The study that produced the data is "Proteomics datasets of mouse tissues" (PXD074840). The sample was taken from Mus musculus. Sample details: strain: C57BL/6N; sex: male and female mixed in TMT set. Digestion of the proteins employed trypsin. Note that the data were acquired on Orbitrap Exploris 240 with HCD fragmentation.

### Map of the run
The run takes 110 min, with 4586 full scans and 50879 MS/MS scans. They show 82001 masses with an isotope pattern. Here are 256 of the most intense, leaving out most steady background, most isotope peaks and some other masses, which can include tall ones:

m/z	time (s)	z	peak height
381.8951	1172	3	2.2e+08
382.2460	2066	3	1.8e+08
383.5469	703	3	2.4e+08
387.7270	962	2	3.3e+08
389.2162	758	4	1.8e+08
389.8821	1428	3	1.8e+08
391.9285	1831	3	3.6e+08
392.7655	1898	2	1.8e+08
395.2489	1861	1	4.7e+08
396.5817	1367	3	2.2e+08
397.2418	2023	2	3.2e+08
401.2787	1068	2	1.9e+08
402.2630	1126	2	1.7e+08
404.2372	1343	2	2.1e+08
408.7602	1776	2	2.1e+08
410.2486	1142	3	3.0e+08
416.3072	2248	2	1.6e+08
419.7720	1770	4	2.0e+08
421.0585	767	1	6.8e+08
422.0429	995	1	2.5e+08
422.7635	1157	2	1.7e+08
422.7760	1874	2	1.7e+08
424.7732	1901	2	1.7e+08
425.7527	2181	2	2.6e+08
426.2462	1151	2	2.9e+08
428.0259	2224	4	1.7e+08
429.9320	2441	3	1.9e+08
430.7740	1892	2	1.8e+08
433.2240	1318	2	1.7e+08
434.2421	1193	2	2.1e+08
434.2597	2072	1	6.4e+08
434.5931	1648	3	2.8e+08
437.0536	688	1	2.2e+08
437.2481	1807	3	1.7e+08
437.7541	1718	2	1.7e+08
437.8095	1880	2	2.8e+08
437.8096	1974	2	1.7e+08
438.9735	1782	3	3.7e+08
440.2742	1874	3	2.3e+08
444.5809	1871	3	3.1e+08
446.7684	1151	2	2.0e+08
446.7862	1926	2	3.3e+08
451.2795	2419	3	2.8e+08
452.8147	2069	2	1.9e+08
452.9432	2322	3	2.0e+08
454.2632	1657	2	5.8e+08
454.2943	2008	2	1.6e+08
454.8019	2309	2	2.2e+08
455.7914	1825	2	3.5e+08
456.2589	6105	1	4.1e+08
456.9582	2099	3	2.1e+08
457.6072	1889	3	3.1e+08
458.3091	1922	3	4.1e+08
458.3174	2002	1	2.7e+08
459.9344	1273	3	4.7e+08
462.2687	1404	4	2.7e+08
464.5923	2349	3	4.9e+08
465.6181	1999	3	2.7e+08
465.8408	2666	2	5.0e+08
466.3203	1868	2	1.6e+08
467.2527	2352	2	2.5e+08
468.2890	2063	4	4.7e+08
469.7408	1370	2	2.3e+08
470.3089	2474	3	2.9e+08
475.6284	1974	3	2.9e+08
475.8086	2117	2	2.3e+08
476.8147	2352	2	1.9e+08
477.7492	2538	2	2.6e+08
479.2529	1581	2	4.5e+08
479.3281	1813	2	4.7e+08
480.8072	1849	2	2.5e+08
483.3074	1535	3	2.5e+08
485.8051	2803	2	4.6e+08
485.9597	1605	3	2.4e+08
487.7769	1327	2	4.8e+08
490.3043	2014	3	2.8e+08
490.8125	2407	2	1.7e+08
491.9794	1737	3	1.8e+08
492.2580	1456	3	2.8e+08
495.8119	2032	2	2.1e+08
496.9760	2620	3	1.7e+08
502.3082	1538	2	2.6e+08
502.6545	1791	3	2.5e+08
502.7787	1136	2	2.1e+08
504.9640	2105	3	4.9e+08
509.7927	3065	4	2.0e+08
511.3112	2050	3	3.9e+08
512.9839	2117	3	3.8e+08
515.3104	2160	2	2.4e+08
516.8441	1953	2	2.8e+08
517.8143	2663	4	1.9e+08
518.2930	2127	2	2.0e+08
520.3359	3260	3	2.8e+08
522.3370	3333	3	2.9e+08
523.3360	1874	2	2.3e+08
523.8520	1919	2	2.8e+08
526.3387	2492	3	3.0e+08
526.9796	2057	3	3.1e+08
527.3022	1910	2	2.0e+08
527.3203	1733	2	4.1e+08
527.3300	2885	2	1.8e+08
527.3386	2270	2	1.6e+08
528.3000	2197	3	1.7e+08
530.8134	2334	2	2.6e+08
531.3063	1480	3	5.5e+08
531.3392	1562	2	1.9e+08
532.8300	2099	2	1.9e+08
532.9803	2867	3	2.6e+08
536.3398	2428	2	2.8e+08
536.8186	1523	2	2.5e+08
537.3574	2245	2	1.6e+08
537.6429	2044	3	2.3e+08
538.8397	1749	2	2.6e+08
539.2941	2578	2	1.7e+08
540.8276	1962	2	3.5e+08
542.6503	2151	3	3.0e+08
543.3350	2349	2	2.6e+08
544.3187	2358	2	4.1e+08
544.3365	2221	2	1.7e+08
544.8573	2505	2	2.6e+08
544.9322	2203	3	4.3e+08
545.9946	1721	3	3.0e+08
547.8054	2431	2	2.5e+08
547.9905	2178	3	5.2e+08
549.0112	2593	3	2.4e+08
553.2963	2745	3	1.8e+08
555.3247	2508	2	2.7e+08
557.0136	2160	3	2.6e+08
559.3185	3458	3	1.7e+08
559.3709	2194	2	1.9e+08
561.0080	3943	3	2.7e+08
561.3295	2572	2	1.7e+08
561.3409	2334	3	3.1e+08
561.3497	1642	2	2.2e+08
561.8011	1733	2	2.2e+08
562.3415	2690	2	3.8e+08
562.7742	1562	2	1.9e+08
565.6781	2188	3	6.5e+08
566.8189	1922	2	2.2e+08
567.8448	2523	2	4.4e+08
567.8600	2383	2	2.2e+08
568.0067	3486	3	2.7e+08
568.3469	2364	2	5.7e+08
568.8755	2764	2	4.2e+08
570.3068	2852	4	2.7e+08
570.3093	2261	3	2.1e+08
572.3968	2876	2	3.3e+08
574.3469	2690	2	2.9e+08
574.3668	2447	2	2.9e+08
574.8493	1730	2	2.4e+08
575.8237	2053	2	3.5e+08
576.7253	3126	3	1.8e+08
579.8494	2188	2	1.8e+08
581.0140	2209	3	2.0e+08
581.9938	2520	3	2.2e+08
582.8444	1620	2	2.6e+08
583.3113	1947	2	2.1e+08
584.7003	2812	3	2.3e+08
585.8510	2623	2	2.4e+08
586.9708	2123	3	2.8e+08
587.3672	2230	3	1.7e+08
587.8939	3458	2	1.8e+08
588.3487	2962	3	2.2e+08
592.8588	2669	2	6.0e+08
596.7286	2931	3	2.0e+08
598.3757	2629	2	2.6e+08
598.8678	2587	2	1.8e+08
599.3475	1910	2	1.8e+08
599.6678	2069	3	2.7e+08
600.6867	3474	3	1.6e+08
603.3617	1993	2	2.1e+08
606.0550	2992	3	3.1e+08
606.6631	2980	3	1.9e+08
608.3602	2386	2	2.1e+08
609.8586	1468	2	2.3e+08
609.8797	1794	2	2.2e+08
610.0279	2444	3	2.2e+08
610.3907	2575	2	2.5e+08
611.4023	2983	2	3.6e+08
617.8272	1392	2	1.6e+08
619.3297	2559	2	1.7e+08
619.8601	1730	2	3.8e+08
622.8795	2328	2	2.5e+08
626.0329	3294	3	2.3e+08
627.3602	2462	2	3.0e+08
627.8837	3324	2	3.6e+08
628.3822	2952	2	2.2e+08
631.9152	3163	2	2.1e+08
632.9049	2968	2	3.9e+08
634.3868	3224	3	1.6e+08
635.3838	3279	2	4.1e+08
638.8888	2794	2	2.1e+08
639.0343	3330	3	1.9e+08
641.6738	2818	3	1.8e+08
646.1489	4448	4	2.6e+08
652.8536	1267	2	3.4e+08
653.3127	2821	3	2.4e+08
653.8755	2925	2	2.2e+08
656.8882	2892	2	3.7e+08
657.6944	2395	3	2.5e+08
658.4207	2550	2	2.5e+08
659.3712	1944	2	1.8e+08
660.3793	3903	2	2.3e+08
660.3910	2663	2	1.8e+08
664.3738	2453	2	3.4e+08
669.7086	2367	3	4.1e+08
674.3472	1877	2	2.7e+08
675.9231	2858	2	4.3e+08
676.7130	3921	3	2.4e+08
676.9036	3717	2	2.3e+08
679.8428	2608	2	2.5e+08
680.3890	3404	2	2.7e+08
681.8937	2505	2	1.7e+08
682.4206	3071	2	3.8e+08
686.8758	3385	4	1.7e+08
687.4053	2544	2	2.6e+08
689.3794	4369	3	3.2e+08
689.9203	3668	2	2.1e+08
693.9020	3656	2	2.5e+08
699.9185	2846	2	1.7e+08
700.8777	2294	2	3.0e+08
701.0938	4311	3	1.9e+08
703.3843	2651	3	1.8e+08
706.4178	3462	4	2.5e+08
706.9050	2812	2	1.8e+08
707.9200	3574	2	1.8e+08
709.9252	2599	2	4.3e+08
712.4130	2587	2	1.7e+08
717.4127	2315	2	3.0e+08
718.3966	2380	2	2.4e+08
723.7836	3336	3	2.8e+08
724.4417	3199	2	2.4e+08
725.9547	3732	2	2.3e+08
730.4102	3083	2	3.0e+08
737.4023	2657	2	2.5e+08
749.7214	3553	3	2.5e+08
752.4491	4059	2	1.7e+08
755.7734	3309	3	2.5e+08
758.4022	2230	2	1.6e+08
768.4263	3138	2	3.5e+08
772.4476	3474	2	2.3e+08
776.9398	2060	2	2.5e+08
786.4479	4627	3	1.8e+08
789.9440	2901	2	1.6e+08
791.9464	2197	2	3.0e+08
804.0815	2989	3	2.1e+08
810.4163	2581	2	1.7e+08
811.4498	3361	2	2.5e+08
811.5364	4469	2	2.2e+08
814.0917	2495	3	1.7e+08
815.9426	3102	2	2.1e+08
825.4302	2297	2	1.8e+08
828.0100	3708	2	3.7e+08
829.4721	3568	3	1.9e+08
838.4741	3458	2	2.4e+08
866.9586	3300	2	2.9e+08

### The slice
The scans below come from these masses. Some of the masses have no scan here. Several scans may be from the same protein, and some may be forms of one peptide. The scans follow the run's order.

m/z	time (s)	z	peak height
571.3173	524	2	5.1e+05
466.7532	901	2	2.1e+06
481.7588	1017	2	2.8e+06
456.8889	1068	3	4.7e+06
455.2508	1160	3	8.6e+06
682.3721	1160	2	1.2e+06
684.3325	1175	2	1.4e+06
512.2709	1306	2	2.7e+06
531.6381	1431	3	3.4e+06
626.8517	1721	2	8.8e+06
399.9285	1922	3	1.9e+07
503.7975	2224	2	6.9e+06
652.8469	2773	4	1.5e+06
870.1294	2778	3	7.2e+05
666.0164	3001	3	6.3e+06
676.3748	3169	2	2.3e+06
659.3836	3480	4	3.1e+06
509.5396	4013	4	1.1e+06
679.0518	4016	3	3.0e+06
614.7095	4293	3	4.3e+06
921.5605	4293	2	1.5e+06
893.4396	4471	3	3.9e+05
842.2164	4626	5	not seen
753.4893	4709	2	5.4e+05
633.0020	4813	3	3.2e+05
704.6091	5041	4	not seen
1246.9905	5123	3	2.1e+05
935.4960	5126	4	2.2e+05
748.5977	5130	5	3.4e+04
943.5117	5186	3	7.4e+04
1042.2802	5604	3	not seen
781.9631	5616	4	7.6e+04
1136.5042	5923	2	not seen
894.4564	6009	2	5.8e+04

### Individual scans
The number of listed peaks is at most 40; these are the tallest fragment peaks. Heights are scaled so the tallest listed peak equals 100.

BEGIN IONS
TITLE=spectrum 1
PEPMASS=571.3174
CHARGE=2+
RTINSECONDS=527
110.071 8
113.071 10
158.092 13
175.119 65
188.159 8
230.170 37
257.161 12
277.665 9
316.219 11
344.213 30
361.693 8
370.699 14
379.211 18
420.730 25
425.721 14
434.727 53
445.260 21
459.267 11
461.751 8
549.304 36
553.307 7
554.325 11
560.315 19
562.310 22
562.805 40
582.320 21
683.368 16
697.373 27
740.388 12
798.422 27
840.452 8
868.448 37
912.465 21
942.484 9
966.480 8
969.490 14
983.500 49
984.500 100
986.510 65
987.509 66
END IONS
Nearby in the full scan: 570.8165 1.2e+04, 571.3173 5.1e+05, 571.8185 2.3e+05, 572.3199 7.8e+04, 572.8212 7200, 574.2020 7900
Rank 1: (tmt)-NTHTGQVR (confidence 0.99)
Source protein: Pyrethroid hydrolase Ces2e (Ces2e, Q8BK48)
Interpreted peaks: 110.07 Imm-H, 158.09 y1-17, 175.12 y1, 230.17 whole tag, 257.16 y2-17, 316.22 a1, 344.21 b1, 361.69 b5-18^2, 370.70 b5^2, 425.72 b6-18^2, 434.73 b6^2, 445.26 b2, 459.27 y4, 554.33 a3, 560.32 y5, 562.31 precursor-18^2, 562.81 precursor-17^2, 582.32 b3, 683.37 b4, 697.37 y6, 740.39 b5, 798.42 y7, 840.45 a6, 868.45 b6

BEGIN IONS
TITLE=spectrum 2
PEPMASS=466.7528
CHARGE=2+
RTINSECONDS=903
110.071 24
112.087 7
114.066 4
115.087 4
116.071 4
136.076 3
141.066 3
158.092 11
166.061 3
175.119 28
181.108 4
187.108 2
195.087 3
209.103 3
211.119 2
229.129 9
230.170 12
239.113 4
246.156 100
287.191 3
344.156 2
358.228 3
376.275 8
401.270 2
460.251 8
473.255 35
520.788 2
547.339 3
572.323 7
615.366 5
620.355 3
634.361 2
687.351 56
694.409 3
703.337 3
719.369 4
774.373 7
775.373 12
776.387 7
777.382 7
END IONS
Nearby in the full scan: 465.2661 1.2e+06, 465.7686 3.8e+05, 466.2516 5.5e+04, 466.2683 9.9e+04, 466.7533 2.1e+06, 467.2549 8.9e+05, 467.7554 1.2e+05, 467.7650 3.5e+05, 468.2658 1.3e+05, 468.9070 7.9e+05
Rank 1: (tmt)-GADVDAR (confidence 0.99)
Source protein: 60 kDa lysophospholipase (Aspg, A0JNU3)
Interpreted peaks: 112.09 Imm-R-17, 158.09 y1-17, 175.12 y1, 229.13 y2-17, 230.17 whole tag, 246.16 y2, 287.19 b1, 344.16 y3-17, 358.23 b2, 460.25 y4, 473.26 b3, 572.32 b4, 687.35 b5

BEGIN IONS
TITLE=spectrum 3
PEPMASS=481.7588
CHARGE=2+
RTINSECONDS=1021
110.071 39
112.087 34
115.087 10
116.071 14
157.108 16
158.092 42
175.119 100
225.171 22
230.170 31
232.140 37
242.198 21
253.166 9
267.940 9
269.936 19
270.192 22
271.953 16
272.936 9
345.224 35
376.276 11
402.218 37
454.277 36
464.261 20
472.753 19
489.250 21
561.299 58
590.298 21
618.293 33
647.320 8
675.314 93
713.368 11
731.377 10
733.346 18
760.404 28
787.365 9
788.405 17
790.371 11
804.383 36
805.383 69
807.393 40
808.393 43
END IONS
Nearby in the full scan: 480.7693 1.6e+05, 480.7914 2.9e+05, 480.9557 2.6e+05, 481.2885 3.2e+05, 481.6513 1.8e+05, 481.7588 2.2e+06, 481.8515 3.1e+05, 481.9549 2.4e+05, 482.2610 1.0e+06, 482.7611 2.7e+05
Rank 1: (tmt)-GDSEGLR (confidence 0.98)
Source protein: 60 kDa lysophospholipase (Aspg, A0JNU3)
Interpreted peaks: 112.09 Imm-R-17, 157.11 y1-18, 158.09 y1-17, 175.12 y1, 230.17 whole tag, 270.19 y2-18, 345.22 y3, 402.22 b2, 472.75 precursor-18^2, 489.25 b3, 561.30 y5, 590.30 a4, 618.29 b4, 647.32 a5, 675.31 b5, 760.40 a6, 788.41 b6

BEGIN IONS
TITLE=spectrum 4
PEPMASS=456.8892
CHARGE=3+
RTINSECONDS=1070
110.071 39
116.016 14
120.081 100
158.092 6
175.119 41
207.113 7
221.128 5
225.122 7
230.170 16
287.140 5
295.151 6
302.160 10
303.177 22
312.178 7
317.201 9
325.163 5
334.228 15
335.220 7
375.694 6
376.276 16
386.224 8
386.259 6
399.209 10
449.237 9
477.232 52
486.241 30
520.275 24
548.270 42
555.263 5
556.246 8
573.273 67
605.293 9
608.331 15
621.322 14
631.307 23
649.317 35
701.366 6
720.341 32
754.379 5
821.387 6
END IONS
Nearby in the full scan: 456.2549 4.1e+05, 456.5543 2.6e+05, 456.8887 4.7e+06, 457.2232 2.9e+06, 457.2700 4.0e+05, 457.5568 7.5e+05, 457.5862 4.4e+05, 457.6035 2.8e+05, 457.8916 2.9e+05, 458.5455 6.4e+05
Rank 1: (tmt)-SC(cam)ATFSSSHR (confidence 0.99)
Source protein: Protein transport protein Sec31A (Sec31a, Q3UPL0)
Interpreted peaks: 110.07 Imm-H, 120.08 Imm-F, 158.09 y1-17, 175.12 y1, 230.17 whole tag, 287.14 y5^2, 295.15 y2-17, 312.18 y2, 317.20 b1, 399.21 y3, 449.24 a2, 477.23 b2, 486.24 y4, 520.28 a3, 548.27 b3, 555.26 y5-18, 556.25 y5-17, 573.27 y5, 621.32 a4, 631.31 b4-18, 649.32 b4, 720.34 y6, 821.39 y7

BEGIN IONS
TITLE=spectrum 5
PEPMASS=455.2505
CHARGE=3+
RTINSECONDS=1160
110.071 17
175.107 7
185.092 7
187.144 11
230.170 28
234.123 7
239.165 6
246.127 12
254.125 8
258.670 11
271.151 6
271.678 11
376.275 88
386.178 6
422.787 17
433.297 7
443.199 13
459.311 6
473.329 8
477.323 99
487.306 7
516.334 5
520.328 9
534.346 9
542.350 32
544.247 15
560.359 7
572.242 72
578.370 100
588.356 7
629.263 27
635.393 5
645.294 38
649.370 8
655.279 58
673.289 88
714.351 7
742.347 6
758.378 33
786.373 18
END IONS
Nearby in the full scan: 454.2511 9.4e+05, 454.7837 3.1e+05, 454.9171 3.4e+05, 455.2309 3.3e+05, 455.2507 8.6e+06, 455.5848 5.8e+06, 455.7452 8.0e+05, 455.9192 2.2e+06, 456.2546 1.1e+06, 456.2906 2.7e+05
Rank 1: NRDGETLTTK(tmt) (confidence 0.99)
Source protein: Adrenodoxin, mitochondrial (Fdx1, P46656)
Interpreted peaks: 230.17 whole tag, 239.17 y2^2, 254.13 b2-17, 271.15 b2, 376.28 y1, 386.18 b3, 443.20 b4, 459.31 y2-18, 477.32 y2, 544.25 a5, 560.36 y3-18, 572.24 b5, 578.37 y3, 645.29 a6, 655.28 b6-18, 673.29 b6, 758.38 a7, 786.37 b7

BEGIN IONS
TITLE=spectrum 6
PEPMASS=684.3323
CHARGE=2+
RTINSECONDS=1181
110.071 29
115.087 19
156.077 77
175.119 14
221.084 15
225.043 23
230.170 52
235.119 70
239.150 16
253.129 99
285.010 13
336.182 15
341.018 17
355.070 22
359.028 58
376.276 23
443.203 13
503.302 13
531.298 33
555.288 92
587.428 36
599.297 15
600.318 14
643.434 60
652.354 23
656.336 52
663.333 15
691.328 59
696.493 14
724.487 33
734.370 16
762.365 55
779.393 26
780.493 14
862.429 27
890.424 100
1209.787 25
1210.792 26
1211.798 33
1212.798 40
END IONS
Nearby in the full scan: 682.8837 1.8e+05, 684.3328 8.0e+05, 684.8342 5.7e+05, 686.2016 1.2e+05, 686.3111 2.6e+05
Rank 1: (tmt)-DSVC(cam)AQPQPH (confidence 0.99)
Source protein: 60 kDa lysophospholipase (Aspg, A0JNU3)
Interpreted peaks: 110.07 Imm-H, 156.08 y1, 230.17 whole tag, 235.12 y2-18, 253.13 y2, 503.30 a3, 531.30 b3, 663.33 a4, 691.33 b4, 734.37 a5, 762.37 b5, 862.43 a6, 890.42 b6

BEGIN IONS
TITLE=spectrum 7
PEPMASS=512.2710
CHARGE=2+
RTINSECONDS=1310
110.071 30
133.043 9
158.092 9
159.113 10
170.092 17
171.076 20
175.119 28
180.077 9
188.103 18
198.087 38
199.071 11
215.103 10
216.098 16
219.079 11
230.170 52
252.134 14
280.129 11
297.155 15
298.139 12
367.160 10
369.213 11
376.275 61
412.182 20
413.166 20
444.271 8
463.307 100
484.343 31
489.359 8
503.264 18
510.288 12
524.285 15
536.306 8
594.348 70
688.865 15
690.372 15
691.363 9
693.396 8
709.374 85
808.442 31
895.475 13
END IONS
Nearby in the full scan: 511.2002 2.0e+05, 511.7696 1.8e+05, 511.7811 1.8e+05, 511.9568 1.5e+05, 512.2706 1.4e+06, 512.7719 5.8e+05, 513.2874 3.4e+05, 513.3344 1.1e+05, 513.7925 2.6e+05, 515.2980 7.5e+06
Rank 1: QSVDMSK(tmt) (confidence 0.99)
Source protein: Adrenodoxin, mitochondrial (Fdx1, P46656)
Interpreted peaks: 188.10 a2, 198.09 b2-18, 199.07 b2-17, 215.10 int. VD, 216.10 b2, 219.08 int. MS, 230.17 whole tag, 297.16 b3-18, 298.14 b3-17, 376.28 y1, 412.18 b4-18, 413.17 b4-17, 463.31 y2, 503.26 precursor-18^2, 594.35 y3, 691.36 y4-18, 709.37 y4, 808.44 y5, 895.48 y6

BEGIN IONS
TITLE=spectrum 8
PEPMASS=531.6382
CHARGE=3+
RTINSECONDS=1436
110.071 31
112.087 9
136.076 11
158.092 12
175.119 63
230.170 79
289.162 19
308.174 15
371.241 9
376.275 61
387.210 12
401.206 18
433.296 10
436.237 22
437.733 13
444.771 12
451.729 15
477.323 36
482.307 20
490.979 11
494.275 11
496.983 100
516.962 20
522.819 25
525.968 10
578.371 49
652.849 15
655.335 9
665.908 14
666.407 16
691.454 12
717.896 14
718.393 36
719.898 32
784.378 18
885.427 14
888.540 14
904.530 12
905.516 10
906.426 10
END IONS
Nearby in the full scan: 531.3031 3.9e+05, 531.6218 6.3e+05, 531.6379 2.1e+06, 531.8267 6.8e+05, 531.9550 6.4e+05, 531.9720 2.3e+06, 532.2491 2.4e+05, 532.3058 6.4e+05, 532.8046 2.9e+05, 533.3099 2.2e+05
Relative to scan 5, the neutral mass is about 229.16 Da heavier. Recurring here: scan 5's y1, y2 and y3.
Rank 1: (tmt)-NRDGETLTTK(tmt) (confidence 0.99)
Source protein: Adrenodoxin, mitochondrial (Fdx1, P46656)
Interpreted peaks: 112.09 Imm-R-17, 230.17 whole tag, 308.17 b3^2, 376.28 y1, 401.21 b5^2, 451.73 b6^2, 477.32 y2, 482.31 b2-18, 578.37 y3, 655.34 b4-17, 691.45 y4, 784.38 b5-17, 885.43 b6-17

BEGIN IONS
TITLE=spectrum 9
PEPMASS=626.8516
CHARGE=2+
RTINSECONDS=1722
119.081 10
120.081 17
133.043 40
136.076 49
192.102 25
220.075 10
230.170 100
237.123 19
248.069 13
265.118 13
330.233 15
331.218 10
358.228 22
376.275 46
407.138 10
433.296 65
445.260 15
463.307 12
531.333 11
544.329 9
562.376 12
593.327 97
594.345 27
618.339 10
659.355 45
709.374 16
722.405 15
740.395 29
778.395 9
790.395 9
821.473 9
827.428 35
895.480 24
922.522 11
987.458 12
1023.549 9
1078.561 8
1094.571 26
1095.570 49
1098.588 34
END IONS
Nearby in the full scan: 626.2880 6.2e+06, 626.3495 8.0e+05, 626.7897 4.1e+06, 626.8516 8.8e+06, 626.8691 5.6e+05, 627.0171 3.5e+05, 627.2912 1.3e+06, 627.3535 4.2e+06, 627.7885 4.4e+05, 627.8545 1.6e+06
Against scan 7, the neutral mass is about 229.16 Da heavier. Recurring here: scan 7's y1, y2, y3, y4 and y6. Shifted by that mass: scan 7's b2 to 445.26.
Rank 1: (tmt)-QSVDMSK(tmt) (confidence 0.99)
Source protein: Adrenodoxin, mitochondrial (Fdx1, P46656)
Interpreted peaks: 230.17 whole tag, 330.23 a1, 358.23 b1, 376.28 y1, 445.26 b2, 463.31 y2, 544.33 b3, 594.35 y3, 618.34 precursor-17^2, 659.36 b4, 709.37 y4, 790.40 b5, 895.48 y6
Looks chimeric with: (tmt)-TTVC(cam)SVK(tmt), 2+, precursor 626.87. Ions: 531.33 b3, 562.38 y3, 722.41 y4, 778.40 b5, 821.47 y5, 922.52 y6

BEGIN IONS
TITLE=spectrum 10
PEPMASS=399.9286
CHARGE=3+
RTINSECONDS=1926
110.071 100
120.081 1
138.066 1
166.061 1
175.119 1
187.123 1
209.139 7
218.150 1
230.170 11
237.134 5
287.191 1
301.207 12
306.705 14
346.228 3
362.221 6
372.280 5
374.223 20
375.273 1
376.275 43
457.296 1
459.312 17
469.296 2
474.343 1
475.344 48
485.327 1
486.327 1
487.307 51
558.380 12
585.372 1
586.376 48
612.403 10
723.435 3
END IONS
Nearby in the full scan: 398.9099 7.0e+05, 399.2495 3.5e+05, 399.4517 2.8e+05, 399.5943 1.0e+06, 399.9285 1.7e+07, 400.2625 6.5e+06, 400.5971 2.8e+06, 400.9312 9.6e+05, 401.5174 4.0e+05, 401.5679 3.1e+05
Rank 1: (tmt)-GSLVHVK(tmt) (confidence 0.99)
Source protein: Pyrethroid hydrolase Ces2e (Ces2e, Q8BK48)
Interpreted peaks: 110.07 Imm-H, 209.14 int. VH-28, 230.17 whole tag, 237.13 int. VH, 287.19 b1, 306.71 y3^2, 346.23 a2, 362.22 b5^2, 374.22 b2, 376.28 y1, 459.31 a3, 469.30 b3-18, 475.34 y2, 487.31 b3, 558.38 a4, 586.38 b4, 612.40 y3, 723.44 b5

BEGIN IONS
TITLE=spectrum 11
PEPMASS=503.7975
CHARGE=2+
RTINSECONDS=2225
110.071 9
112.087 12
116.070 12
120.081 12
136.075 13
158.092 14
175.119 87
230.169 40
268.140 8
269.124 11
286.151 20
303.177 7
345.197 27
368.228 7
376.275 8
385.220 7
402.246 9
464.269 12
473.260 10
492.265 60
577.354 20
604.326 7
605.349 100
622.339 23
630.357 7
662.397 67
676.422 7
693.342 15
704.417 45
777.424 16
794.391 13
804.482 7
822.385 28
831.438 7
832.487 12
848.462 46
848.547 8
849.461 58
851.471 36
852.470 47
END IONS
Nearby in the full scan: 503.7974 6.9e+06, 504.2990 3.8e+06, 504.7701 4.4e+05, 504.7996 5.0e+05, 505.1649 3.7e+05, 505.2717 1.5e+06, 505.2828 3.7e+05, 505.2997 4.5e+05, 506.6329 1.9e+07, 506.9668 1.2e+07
Rank 1: (tmt)-FASSPLR (confidence 0.95)
Source protein: Protein transport protein Sec31A (Sec31a, Q3UPL0)
Interpreted peaks: 112.09 Imm-R-17, 120.08 Imm-F, 158.09 y1-17, 175.12 y1, 230.17 whole tag, 368.23 y3-17, 604.33 b4-18, 622.34 b4, 630.36 y6, 804.48 a6, 832.49 b6

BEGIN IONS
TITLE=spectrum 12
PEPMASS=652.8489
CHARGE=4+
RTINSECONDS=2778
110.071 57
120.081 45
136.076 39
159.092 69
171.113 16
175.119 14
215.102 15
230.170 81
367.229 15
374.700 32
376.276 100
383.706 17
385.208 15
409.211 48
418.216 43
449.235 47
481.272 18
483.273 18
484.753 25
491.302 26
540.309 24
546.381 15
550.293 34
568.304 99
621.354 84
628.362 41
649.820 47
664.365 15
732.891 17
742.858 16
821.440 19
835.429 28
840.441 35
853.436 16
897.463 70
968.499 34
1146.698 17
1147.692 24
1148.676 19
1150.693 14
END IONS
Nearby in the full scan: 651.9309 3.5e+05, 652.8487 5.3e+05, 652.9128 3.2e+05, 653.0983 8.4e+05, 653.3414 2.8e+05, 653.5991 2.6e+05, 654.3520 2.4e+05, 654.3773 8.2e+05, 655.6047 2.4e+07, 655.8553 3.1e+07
Rank 1: (tmt)-SAQLQHAVQSQGFIGYC(cam)QK(tmt) (confidence 0.60) / anything else (confidence 0.40)
Source protein: Protein transport protein Sec31A (Sec31a, Q3UPL0), if the peptide is right
Interpreted peaks: 110.07 Imm-H, 120.08 Imm-F, 136.08 Imm-Y, 230.17 whole tag, 376.28 y1, 483.27 b7^2, 664.37 y3, 732.89 b12^2

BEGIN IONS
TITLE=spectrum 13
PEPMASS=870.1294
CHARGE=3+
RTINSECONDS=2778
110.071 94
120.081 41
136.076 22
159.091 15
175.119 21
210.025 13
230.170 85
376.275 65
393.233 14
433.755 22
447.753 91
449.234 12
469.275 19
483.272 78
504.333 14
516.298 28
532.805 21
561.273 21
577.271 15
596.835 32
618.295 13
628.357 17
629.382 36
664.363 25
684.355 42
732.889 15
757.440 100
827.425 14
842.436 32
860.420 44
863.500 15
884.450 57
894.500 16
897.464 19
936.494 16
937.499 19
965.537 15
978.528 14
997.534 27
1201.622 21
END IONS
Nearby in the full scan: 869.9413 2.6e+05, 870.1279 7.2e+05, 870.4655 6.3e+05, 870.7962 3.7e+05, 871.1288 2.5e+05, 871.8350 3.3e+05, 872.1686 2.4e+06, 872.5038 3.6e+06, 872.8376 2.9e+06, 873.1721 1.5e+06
Rank 1: (tmt)-SAQLQHAVQSQGFIGYC(cam)QK(tmt) (confidence 0.99)
Source protein: Protein transport protein Sec31A (Sec31a, Q3UPL0)
Interpreted peaks: 110.07 Imm-H, 120.08 Imm-F, 136.08 Imm-Y, 230.17 whole tag, 376.28 y1, 447.75 b6^2, 483.27 b7^2, 504.33 y2, 516.30 b3, 532.81 b8^2, 596.84 b9^2, 629.38 b4, 664.36 y3, 732.89 b12^2, 757.44 b5, 827.43 y4, 884.45 y5, 894.50 b6, 965.54 b7, 997.53 y6, 1201.62 y8

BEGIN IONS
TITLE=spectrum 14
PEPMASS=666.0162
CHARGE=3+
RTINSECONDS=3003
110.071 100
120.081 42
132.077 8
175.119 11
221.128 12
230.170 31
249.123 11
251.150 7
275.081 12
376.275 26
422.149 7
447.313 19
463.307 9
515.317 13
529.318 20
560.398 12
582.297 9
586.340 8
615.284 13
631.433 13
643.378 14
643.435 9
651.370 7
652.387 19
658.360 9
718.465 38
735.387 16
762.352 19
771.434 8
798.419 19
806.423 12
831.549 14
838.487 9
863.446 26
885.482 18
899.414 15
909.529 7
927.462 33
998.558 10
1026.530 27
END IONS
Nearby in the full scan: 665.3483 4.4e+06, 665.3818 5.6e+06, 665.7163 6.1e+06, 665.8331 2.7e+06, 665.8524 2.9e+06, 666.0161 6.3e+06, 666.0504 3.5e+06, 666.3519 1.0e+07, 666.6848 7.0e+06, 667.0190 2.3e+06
Rank 1: (tmt)-WVQQNIVHFGGNPDR (confidence 0.99)
Source protein: Pyrethroid hydrolase Ces2e (Ces2e, Q8BK48)
Interpreted peaks: 110.07 Imm-H, 120.08 Imm-F, 175.12 y1, 230.17 whole tag, 515.32 b2, 615.28 y6, 643.38 b3, 762.35 y7, 771.43 b4, 885.48 b5, 899.41 y8, 998.56 b6
Looks chimeric with: (tmt)-LADGPDEVHLSAIAK(tmt), 3+, precursor 665.38. Ions: 376.28 y1, 447.31 y2, 529.32 b3, 560.40 y3, 586.34 b4, 631.43 y4, 718.47 y5, 798.42 b6, 831.55 y6, 927.46 b7, 1026.53 b8

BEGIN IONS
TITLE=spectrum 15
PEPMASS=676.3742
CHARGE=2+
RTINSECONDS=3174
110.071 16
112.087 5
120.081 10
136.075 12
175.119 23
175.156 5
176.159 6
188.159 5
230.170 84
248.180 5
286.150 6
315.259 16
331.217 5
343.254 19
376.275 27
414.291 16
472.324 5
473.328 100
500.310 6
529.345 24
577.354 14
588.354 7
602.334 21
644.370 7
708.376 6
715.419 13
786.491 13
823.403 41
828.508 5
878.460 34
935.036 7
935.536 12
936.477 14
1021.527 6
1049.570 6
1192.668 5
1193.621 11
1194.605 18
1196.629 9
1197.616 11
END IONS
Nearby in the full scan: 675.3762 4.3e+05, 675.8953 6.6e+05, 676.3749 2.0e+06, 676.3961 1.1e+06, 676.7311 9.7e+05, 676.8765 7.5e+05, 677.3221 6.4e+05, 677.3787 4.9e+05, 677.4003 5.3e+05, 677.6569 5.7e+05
Rank 1: (tmt)-TTFEDLIQR (confidence 0.99)
Source protein: Protein transport protein Sec31A (Sec31a, Q3UPL0)
Interpreted peaks: 112.09 Imm-R-17, 120.08 Imm-F, 175.12 y1, 230.17 whole tag, 286.15 y2-17, 331.22 b1, 529.35 y4, 644.37 y5, 708.38 b4, 823.40 b5, 936.48 b6, 1021.53 y8, 1049.57 b7

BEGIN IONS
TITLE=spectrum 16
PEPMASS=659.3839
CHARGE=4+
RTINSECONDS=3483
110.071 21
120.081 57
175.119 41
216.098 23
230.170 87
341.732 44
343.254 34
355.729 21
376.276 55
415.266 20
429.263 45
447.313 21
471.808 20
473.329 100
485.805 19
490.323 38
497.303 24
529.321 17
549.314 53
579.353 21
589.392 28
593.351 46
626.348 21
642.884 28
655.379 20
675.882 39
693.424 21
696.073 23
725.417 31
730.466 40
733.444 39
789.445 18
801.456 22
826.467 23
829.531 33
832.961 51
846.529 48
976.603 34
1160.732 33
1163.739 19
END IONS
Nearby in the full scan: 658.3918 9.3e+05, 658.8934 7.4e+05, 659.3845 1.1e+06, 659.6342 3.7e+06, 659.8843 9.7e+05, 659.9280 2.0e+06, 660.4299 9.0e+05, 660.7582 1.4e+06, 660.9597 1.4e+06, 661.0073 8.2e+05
Rank 1: (tmt)-RQPVFISQVVTEK(tmt)DFLNR (confidence 0.99)
Source protein: Protein transport protein Sec31A (Sec31a, Q3UPL0)
Interpreted peaks: 120.08 Imm-F, 175.12 y1, 216.10 int. SQ, 230.17 whole tag, 355.73 b4^2, 429.26 b5^2, 485.81 b6^2, 497.30 b2-17, 529.32 b7^2, 549.31 y4, 593.35 b8^2, 626.35 y8^2, 642.88 b9^2, 675.88 y9^2, 693.42 b4-17, 696.07 b14^3, 725.42 y10^2, 789.45 y11^2, 832.96 y12^2
Looks chimeric with: (tmt)-LFVGSIPK(tmt), 2+, precursor 659.93. Ions: 376.28 y1, 473.33 y2, 490.32 b2, 589.39 b3, 730.47 y5, 733.44 b5, 829.53 y6, 846.53 b6, 976.60 y7

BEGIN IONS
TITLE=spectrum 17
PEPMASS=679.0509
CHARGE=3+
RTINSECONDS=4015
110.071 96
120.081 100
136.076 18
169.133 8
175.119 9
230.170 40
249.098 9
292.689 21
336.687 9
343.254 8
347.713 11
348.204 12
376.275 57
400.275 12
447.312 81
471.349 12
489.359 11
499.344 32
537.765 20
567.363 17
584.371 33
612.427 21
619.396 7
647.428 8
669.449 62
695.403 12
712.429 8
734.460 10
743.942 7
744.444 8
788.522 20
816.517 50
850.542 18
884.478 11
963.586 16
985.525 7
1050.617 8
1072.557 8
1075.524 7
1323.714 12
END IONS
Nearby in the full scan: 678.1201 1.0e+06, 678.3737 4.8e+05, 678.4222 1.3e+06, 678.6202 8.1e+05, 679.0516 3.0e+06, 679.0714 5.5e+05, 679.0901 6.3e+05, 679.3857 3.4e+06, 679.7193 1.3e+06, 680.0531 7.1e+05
Rank 1: (tmt)-LGVLGFFSTGDQHAK(tmt) (confidence 0.99)
Source protein: Pyrethroid hydrolase Ces2e (Ces2e, Q8BK48)
Interpreted peaks: 110.07 Imm-H, 120.08 Imm-F, 230.17 whole tag, 292.69 y3^2, 343.25 b1, 348.20 y4-17^2, 376.28 y1, 400.28 b2, 447.31 y2, 471.35 a3, 499.34 b3, 584.37 y3, 612.43 b4, 669.45 b5, 695.40 y4-17, 712.43 y4, 788.52 a6, 816.52 b6, 884.48 y6, 963.59 b7, 985.53 y7, 1050.62 b8, 1072.56 y8, 1323.71 b11

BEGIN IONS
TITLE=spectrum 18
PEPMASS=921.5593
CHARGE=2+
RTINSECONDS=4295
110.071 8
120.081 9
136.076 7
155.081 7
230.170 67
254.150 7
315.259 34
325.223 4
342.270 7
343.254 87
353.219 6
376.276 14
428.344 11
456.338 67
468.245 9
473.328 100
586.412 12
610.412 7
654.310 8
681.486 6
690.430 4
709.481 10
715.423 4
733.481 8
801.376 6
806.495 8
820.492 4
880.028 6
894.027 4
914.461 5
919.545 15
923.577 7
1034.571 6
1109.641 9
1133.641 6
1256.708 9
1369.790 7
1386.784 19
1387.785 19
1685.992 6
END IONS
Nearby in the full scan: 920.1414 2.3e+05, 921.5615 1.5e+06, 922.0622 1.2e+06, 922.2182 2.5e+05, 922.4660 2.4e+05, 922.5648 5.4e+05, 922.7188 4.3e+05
Rank 1: (tmt)-IIPGVVDGEFLPK(tmt) (confidence 0.99)
Source protein: Pyrethroid hydrolase Ces2e (Ces2e, Q8BK48)
Interpreted peaks: 120.08 Imm-F, 155.08 int. PG, 230.17 whole tag, 254.15 int. PGV, 315.26 a1, 343.25 b1, 353.22 int. PGVV, 376.28 y1, 428.34 a2, 456.34 b2, 468.25 int. PGVVD, 473.33 y2, 586.41 y3, 610.41 b4, 681.49 a5, 709.48 b5, 733.48 y4, 919.55 y6, 923.58 b7, 1034.57 y7, 1109.64 b9, 1133.64 y8, 1256.71 b10, 1369.79 b11, 1386.78 y11, 1387.79 y11 13C

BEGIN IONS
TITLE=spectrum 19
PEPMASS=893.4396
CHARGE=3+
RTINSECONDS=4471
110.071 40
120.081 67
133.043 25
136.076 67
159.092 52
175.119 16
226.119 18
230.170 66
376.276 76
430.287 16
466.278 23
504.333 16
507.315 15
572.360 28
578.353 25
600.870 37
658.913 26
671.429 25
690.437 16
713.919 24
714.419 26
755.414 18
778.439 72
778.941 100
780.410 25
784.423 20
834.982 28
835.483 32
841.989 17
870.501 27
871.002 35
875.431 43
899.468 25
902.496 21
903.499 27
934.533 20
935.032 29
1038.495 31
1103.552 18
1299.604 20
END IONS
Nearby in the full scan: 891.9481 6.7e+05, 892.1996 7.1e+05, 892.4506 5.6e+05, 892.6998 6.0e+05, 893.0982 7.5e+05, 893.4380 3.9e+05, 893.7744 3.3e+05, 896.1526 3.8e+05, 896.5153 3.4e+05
Rank 1: (tmt)-SLPMGC(cam)YFNIYGFGSSYEK(tmt) (confidence 0.90)
Source protein: von Willebrand factor A domain-containing protein 5A (Vwa5a, Q99KC8)
Interpreted peaks: 120.08 Imm-F, 133.04 Imm-C(cam), 136.08 Imm-Y, 230.17 whole tag, 376.28 y1, 430.29 b2, 755.41 y4, 875.43 b6, 899.47 y6, 1038.50 b7, 1103.55 y8, 1299.60 b9

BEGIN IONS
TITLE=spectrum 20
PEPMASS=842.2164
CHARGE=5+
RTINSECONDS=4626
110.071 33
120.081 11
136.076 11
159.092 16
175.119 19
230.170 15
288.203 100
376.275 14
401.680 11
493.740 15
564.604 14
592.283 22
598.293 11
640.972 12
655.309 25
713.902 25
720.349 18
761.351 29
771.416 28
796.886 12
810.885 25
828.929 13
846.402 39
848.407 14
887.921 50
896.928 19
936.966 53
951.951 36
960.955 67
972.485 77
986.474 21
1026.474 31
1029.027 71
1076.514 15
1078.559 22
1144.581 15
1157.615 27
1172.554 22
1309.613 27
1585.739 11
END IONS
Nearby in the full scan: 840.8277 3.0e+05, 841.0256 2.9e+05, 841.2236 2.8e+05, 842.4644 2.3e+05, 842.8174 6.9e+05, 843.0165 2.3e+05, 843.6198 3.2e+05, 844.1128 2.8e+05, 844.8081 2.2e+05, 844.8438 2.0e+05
Rank 1: (tmt)-MHC(cam)SGLAWHPDVATQMVLASEDDRLPVIQMWDLR (confidence 0.99)
Source protein: Protein transport protein Sec31A (Sec31a, Q3UPL0)
Interpreted peaks: 110.07 Imm-H, 159.09 Imm-W, 175.12 y1, 230.17 whole tag, 288.20 y2, 401.68 b5^2, 493.74 b7^2, 564.60 b13^3, 640.97 b15^3, 655.31 b9^2, 713.90 y11^2, 720.35 y5, 761.35 b11^2, 771.42 y12^2, 810.89 b12^2, 828.93 y13^2, 846.40 b13^2, 848.41 y6, 887.92 b14-18^2, 896.93 b14^2, 936.97 y15^2, 951.95 b15-18^2, 960.96 b15^2, 972.49 y16^2, 986.47 b7, 1026.47 b16^2, 1029.03 y17^2, 1078.56 y18^2, 1157.62 y9, 1172.55 b8, 1309.61 b9

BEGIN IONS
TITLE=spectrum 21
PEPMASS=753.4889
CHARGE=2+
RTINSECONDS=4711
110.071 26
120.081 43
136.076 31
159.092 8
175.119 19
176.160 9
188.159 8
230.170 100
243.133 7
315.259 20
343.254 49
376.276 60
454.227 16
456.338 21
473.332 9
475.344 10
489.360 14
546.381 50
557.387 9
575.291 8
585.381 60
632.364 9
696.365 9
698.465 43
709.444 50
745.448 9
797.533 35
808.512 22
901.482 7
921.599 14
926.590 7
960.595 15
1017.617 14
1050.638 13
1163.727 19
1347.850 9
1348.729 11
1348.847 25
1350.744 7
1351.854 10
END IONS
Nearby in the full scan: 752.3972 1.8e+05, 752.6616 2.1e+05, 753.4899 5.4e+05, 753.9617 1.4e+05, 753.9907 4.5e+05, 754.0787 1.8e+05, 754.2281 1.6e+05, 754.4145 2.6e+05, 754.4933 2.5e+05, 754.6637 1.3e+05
Rank 1: (tmt)-LLELVYGIK(tmt) (confidence 0.99)
Source protein: Immunity-related GTPase family M protein 1 (Irgm1, Q60766)
Interpreted peaks: 136.08 Imm-Y, 230.17 whole tag, 243.13 int. LE, 315.26 a1, 343.25 b1, 376.28 y1, 456.34 b2, 489.36 y2, 546.38 y3, 557.39 a3, 585.38 b3, 698.47 b4, 709.44 y4, 797.53 b5, 808.51 y5, 921.60 y6, 960.60 b6, 1017.62 b7, 1050.64 y7, 1163.73 y8

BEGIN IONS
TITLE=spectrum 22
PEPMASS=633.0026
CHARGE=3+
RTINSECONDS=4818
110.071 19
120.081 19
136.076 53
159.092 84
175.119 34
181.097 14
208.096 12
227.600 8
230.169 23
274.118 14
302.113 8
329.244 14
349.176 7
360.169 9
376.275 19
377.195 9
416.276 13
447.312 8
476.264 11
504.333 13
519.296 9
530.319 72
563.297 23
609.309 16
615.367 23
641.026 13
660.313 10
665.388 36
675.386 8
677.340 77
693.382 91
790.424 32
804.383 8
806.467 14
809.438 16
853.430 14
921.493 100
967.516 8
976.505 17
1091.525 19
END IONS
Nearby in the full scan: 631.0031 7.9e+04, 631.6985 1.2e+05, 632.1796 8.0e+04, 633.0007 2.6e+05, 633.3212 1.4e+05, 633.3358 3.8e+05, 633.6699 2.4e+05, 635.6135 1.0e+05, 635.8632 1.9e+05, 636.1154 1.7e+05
Rank 1: (tmt)-VSNYIDWINSVMAR (confidence 0.90)
Source protein: Chymotrypsin-like elastase family member 2A (Cela2a, P05208)
Interpreted peaks: 136.08 Imm-Y, 159.09 Imm-W, 175.12 y1, 230.17 whole tag, 274.12 int. DW-28, 302.11 int. DW, 329.24 b1, 360.17 y3-17, 377.20 y3, 416.28 b2, 476.26 y4, 530.32 b3, 563.30 y5, 660.31 y6-17, 677.34 y6, 693.38 b4, 790.42 y7, 806.47 b5, 921.49 b6, 976.51 y8, 1091.53 y9

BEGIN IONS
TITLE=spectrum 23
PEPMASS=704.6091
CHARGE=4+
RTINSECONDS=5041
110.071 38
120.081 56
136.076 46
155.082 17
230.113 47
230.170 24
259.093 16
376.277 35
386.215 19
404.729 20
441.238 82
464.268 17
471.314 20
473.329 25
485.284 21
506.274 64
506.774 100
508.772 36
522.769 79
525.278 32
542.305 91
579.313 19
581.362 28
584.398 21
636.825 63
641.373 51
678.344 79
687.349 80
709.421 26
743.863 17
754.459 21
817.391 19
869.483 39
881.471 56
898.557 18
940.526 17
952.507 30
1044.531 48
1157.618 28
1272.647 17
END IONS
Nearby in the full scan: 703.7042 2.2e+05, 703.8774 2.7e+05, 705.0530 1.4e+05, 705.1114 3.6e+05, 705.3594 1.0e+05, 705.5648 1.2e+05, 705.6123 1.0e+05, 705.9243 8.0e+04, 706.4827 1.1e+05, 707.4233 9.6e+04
Rank 1: no confident match

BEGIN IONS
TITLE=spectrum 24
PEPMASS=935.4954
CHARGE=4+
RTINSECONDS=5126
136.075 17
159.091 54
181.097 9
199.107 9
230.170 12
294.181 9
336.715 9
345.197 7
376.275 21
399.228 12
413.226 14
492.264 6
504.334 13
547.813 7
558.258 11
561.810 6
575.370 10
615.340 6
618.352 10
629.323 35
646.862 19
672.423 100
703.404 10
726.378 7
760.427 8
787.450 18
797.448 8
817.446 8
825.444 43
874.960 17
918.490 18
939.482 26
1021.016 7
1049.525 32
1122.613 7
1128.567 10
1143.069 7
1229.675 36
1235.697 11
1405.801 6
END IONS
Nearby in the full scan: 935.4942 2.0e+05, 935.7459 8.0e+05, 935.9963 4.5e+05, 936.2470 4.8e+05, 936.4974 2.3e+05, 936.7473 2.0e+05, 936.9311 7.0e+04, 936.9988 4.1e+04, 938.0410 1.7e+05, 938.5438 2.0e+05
Rank 1: (tmt)-DFHPVPSIIGINNDEYGWILPTIMDPAQK(tmt) (confidence 0.99)
Source protein: Pyrethroid hydrolase Ces2e (Ces2e, Q8BK48)
Interpreted peaks: 136.08 Imm-Y, 159.09 Imm-W, 181.10 int. PT-18, 199.11 int. PT, 230.17 whole tag, 294.18 int. PVP, 336.72 y4^2, 345.20 b1, 376.28 y1, 413.23 b5^2, 492.26 b2, 504.33 y2, 558.26 int. PTIMD, 561.81 b8^2, 575.37 y3, 615.34 y9^2, 618.35 b9^2, 629.32 b3, 646.86 b10^2, 672.42 y4, 703.40 b11^2, 726.38 b4, 760.43 b12^2, 787.45 y5, 797.45 a5, 817.45 b13^2, 825.44 b5, 874.96 b14^2, 918.49 y6, 939.48 b15^2, 1021.02 b16^2, 1049.53 b17^2, 1122.61 b8, 1229.68 y9, 1235.70 b9, 1405.80 b11

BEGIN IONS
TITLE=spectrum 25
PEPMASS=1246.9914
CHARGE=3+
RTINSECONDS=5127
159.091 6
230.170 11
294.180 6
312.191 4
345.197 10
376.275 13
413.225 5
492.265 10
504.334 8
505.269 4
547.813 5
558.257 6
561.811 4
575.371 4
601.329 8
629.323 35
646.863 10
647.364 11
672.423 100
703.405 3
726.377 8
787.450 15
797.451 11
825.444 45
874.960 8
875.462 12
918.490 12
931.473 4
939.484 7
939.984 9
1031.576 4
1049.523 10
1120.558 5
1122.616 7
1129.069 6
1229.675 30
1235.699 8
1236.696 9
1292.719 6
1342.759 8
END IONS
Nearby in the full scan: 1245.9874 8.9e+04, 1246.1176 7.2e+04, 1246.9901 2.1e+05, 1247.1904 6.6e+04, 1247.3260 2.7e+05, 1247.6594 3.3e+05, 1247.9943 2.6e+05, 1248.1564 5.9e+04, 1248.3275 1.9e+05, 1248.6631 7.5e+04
Same neutral mass as scan 24, in a different charge state and at about the same time. Recurring here: scan 24's b17^2, y1, y2, y3, y4, y5, y6 and y9.
Rank 1: (tmt)-DFHPVPSIIGINNDEYGWILPTIMDPAQK(tmt) (confidence 0.99)
Source protein: Pyrethroid hydrolase Ces2e (Ces2e, Q8BK48)
Interpreted peaks: 159.09 Imm-W, 230.17 whole tag, 294.18 int. PVP, 312.19 int. LPT, 345.20 b1, 376.28 y1, 413.23 b5^2, 492.27 b2, 504.33 y2, 505.27 b7^2, 558.26 int. PTIMD, 561.81 b8^2, 575.37 y3, 601.33 a3, 629.32 b3, 646.86 b10^2, 647.36 b10^2 13C, 672.42 y4, 703.41 b11^2, 726.38 b4, 787.45 y5, 797.45 a5, 825.44 b5, 874.96 b14^2, 875.46 b14^2 13C, 918.49 y6, 939.48 b15^2, 939.98 b15^2 13C, 1031.58 y7, 1049.52 b17^2, 1122.62 b8, 1229.68 y9, 1235.70 b9, 1236.70 b9 13C, 1292.72 b10, 1342.76 y10

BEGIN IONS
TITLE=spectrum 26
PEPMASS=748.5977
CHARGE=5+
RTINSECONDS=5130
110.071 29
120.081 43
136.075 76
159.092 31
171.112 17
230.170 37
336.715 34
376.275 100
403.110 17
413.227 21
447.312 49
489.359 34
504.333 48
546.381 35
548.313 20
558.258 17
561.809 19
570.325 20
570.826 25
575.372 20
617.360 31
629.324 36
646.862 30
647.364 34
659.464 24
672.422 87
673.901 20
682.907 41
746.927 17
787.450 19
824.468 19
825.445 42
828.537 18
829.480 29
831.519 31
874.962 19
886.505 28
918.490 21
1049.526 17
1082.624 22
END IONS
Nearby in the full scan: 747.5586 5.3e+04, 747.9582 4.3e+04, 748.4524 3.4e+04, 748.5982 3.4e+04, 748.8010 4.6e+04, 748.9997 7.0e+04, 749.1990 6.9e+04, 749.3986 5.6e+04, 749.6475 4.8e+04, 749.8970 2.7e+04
The same neutral mass as scan 25, in a different charge state and at about the same time. The peaks in common include that scan's b14^2, b17^2, y1, y2, y3, y4, y5 and y6.
Rank 1: (tmt)-DFHPVPSIIGINNDEYGWILPTIMDPAQK(tmt) (confidence 0.90)
Source protein: Pyrethroid hydrolase Ces2e (Ces2e, Q8BK48)
Interpreted peaks: 110.07 Imm-H, 120.08 Imm-F, 136.08 Imm-Y, 159.09 Imm-W, 171.11 int. IG, 230.17 whole tag, 336.72 y4^2, 376.28 y1, 413.23 b5^2, 504.33 y2, 558.26 int. PTIMD, 561.81 b8^2, 575.37 y3, 629.32 b3, 646.86 b10^2, 647.36 b10^2 13C, 672.42 y4, 787.45 y5, 825.45 b5, 874.96 b14^2, 918.49 y6, 1049.53 b17^2

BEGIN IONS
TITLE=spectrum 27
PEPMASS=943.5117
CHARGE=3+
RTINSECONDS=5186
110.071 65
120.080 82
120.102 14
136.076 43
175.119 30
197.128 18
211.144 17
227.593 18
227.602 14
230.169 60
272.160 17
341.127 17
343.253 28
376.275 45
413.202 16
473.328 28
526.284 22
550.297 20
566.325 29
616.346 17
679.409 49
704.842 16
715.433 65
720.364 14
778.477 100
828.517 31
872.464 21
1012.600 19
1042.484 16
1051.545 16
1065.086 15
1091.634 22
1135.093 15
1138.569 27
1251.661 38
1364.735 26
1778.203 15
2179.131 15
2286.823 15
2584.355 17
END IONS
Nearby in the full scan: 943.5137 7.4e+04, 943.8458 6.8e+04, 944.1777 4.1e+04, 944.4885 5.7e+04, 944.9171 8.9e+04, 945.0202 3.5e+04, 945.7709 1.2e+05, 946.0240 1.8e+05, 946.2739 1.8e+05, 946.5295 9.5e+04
Rank 1: (tmt)-AQHIVPC(cam)TISQLLSATLTDEVFR (confidence 0.90)
Source protein: Replication protein A 32 kDa subunit (Rpa2, Q62193)
Interpreted peaks: 110.07 Imm-H, 120.08 Imm-F, 175.12 y1, 197.13 int. VP, 230.17 whole tag, 272.16 int. LSA, 550.30 y4, 566.33 b3, 616.35 b9-18^2, 679.41 b4, 778.48 b5, 1051.55 y9, 1138.57 y10, 1251.66 y11, 1364.74 y12

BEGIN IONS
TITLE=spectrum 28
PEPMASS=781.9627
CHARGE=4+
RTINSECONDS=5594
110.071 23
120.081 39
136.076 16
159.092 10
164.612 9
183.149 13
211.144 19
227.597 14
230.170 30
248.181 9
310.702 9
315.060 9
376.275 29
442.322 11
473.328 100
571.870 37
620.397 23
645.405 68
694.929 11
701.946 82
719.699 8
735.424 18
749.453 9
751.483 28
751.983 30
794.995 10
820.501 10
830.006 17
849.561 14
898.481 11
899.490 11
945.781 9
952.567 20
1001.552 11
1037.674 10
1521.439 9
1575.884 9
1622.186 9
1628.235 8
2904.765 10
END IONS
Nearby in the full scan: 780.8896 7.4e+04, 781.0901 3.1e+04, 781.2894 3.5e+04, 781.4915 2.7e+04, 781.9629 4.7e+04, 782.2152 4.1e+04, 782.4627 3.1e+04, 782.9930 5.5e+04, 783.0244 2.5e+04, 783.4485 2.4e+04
Rank 1: (tmt)-VK(tmt)YPPVFLVSSLDPLLYDFPK(tmt) (confidence 0.99)
Source protein: Immunity-related GTPase family M protein 1 (Irgm1, Q60766)
Interpreted peaks: 120.08 Imm-F, 136.08 Imm-Y, 183.15 int. PL-28, 211.14 int. PL, 230.17 whole tag, 310.70 y3^2, 376.28 y1, 473.33 y2, 571.87 b6^2, 620.40 y3, 645.41 b7^2, 701.95 b8^2, 735.42 y4, 751.48 b9^2, 751.98 b9^2 13C, 795.00 b10^2, 830.01 b11-17^2, 849.56 b3, 898.48 y5, 899.49 y5 13C, 952.57 b13^2

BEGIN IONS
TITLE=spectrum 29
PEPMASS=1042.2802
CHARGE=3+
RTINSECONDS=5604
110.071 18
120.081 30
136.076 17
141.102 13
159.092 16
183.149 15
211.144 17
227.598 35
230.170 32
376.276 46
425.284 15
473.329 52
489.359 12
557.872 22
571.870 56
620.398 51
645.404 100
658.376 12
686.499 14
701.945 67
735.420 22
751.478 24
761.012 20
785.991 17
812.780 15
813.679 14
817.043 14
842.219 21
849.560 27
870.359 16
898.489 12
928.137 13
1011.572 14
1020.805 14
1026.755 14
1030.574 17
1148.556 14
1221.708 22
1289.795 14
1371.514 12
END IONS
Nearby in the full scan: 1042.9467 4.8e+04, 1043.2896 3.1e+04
Same neutral mass as scan 28, at another charge and at about the same time. Shared peaks include that scan's b7^2, b8^2, b9^2, y1, y2, y3, y4 and y5.
Rank 1: (tmt)-VK(tmt)YPPVFLVSSLDPLLYDFPK(tmt) (confidence 0.99)
Source protein: Immunity-related GTPase family M protein 1 (Irgm1, Q60766)
Interpreted peaks: 120.08 Imm-F, 136.08 Imm-Y, 183.15 int. PL-28, 211.14 int. PL, 230.17 whole tag, 376.28 y1, 425.28 b3^2, 473.33 y2, 571.87 b6^2, 620.40 y3, 645.40 b7^2, 686.50 b2, 701.95 b8^2, 735.42 y4, 751.48 b9^2, 785.99 b10-18^2, 849.56 b3, 898.49 y5, 1011.57 y6, 1221.71 y8, 1289.80 b7

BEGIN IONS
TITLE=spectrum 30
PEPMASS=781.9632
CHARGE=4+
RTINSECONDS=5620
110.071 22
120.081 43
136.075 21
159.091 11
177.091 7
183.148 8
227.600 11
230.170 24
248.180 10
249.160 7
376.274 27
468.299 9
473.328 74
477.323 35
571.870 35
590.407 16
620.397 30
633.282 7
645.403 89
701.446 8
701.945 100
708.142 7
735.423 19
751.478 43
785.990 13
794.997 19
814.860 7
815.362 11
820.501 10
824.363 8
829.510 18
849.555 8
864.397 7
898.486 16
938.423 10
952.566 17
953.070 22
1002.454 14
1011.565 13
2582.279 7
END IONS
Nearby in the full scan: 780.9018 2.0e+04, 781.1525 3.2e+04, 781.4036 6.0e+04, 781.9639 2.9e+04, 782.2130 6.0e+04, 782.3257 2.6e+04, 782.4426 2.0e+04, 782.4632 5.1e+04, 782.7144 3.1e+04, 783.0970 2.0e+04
Same precursor as scan 28 and at about the same time. Recurring here: that scan's b9^2, b10^2, b13^2, y1, y2, y3, y4 and y5.
Rank 1: (tmt)-VK(tmt)YPPVFLVSSLDPLLYDFPK(tmt) (confidence 0.99)
Source protein: Immunity-related GTPase family M protein 1 (Irgm1, Q60766)
Interpreted peaks: 120.08 Imm-F, 136.08 Imm-Y, 230.17 whole tag, 376.27 y1, 473.33 y2, 571.87 b6^2, 620.40 y3, 645.40 b7^2, 701.95 b8^2, 735.42 y4, 751.48 b9^2, 785.99 b10-18^2, 795.00 b10^2, 829.51 b11-18^2, 849.56 b3, 898.49 y5, 952.57 b13^2, 953.07 b13^2 13C, 1011.57 y6

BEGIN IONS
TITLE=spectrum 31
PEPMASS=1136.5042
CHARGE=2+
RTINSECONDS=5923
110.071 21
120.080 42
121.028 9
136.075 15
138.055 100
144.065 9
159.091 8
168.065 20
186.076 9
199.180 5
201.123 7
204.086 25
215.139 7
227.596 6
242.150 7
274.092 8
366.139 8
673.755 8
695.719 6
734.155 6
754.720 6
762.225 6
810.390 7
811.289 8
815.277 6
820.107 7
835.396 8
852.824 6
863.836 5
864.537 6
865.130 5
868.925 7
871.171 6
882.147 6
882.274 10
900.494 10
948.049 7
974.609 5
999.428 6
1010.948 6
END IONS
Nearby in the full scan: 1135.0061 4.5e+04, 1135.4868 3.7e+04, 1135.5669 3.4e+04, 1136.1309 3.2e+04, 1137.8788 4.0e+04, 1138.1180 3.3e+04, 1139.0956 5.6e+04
Rank 1: no reliable match

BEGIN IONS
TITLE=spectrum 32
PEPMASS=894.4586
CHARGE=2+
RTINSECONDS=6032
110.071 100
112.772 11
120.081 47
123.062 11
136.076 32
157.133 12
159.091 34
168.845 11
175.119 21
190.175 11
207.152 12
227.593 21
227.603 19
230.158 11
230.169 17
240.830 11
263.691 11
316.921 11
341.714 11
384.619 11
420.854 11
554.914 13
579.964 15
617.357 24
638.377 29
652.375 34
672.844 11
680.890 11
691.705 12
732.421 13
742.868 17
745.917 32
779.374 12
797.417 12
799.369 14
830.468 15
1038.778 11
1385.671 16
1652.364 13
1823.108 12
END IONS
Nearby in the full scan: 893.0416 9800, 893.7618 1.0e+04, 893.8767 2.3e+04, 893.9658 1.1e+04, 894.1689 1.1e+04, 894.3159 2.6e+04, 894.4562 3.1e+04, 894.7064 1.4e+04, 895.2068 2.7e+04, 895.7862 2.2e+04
Rank 1: no peptide assigned

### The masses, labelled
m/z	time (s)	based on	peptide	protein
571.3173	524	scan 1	(tmt)-NTHTGQVR	Ces2e
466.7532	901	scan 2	(tmt)-GADVDAR	Aspg
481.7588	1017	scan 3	(tmt)-GDSEGLR	Aspg
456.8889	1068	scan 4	(tmt)-SC(cam)ATFSSSHR	Sec31a
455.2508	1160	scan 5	NRDGETLTTK(tmt)	Fdx1
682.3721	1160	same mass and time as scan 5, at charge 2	NRDGETLTTK(tmt)	Fdx1
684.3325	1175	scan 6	(tmt)-DSVC(cam)AQPQPH	Aspg
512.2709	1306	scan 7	QSVDMSK(tmt)	Fdx1
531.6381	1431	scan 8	(tmt)-NRDGETLTTK(tmt)	Fdx1
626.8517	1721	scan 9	(tmt)-QSVDMSK(tmt)	Fdx1
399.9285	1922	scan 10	(tmt)-GSLVHVK(tmt)	Ces2e
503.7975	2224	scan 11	(tmt)-FASSPLR	Sec31a
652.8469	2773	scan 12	(tmt)-SAQLQHAVQSQGFIGYC(cam)QK(tmt) (uncertain)	Sec31a, if the peptide is right
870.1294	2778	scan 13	(tmt)-SAQLQHAVQSQGFIGYC(cam)QK(tmt)	Sec31a
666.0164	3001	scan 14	(tmt)-WVQQNIVHFGGNPDR	Ces2e
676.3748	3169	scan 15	(tmt)-TTFEDLIQR	Sec31a
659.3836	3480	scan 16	(tmt)-RQPVFISQVVTEK(tmt)DFLNR	Sec31a
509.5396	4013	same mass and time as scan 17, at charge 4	(tmt)-LGVLGFFSTGDQHAK(tmt)	Ces2e
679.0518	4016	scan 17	(tmt)-LGVLGFFSTGDQHAK(tmt)	Ces2e
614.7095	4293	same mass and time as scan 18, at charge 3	(tmt)-IIPGVVDGEFLPK(tmt)	Ces2e
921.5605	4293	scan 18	(tmt)-IIPGVVDGEFLPK(tmt)	Ces2e
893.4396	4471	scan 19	(tmt)-SLPMGC(cam)YFNIYGFGSSYEK(tmt)	Vwa5a
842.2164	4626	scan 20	(tmt)-MHC(cam)SGLAWHPDVATQMVLASEDDRLPVIQMWDLR	Sec31a
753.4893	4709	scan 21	(tmt)-LLELVYGIK(tmt)	Irgm1
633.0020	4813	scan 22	(tmt)-VSNYIDWINSVMAR	Cela2a
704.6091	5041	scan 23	no label	-
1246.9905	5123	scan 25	(tmt)-DFHPVPSIIGINNDEYGWILPTIMDPAQK(tmt)	Ces2e
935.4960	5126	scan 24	(tmt)-DFHPVPSIIGINNDEYGWILPTIMDPAQK(tmt)	Ces2e
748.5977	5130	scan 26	(tmt)-DFHPVPSIIGINNDEYGWILPTIMDPAQK(tmt)	Ces2e
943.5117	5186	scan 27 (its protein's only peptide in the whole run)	(tmt)-AQHIVPC(cam)TISQLLSATLTDEVFR	Rpa2 (rests on one peptide)
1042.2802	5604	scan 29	(tmt)-VK(tmt)YPPVFLVSSLDPLLYDFPK(tmt)	Irgm1
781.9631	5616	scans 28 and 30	(tmt)-VK(tmt)YPPVFLVSSLDPLLYDFPK(tmt)	Irgm1
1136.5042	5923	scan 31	no label	-
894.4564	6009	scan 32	no label	-

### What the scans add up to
- Scans 1, 10, 14, 17, 18, 24, 25 and 26: 6 peptides of Pyrethroid hydrolase Ces2e (Ces2e, Q8BK48). These scans cover residues 35-49, 179-193, 207-221, 309-321 and 331-359 of its 559 residues.
- Scans 2, 3 and 6: 3 peptides of 60 kDa lysophospholipase (Aspg, A0JNU3). These scans cover residues 454-460, 509-515 and 555-564 of its 564 residues.
- Scans 4, 11, 13, 15, 16 and 20: 6 peptides of Protein transport protein Sec31A (Sec31a, Q3UPL0). These scans cover residues 59-68, 214-254, 423-459 and 1131-1139 of its 1230 residues. Scan 12 may belong here too.
- Scans 5, 7, 8 and 9: 2 peptides of Adrenodoxin, mitochondrial (Fdx1, P46656). These scans cover residues 77-86 and 180-186 of its 188 residues.
- Scans 21, 28, 29 and 30: 2 peptides of Immunity-related GTPase family M protein 1 (Irgm1, Q60766). These scans cover residues 58-66 and 223-243 of its 409 residues.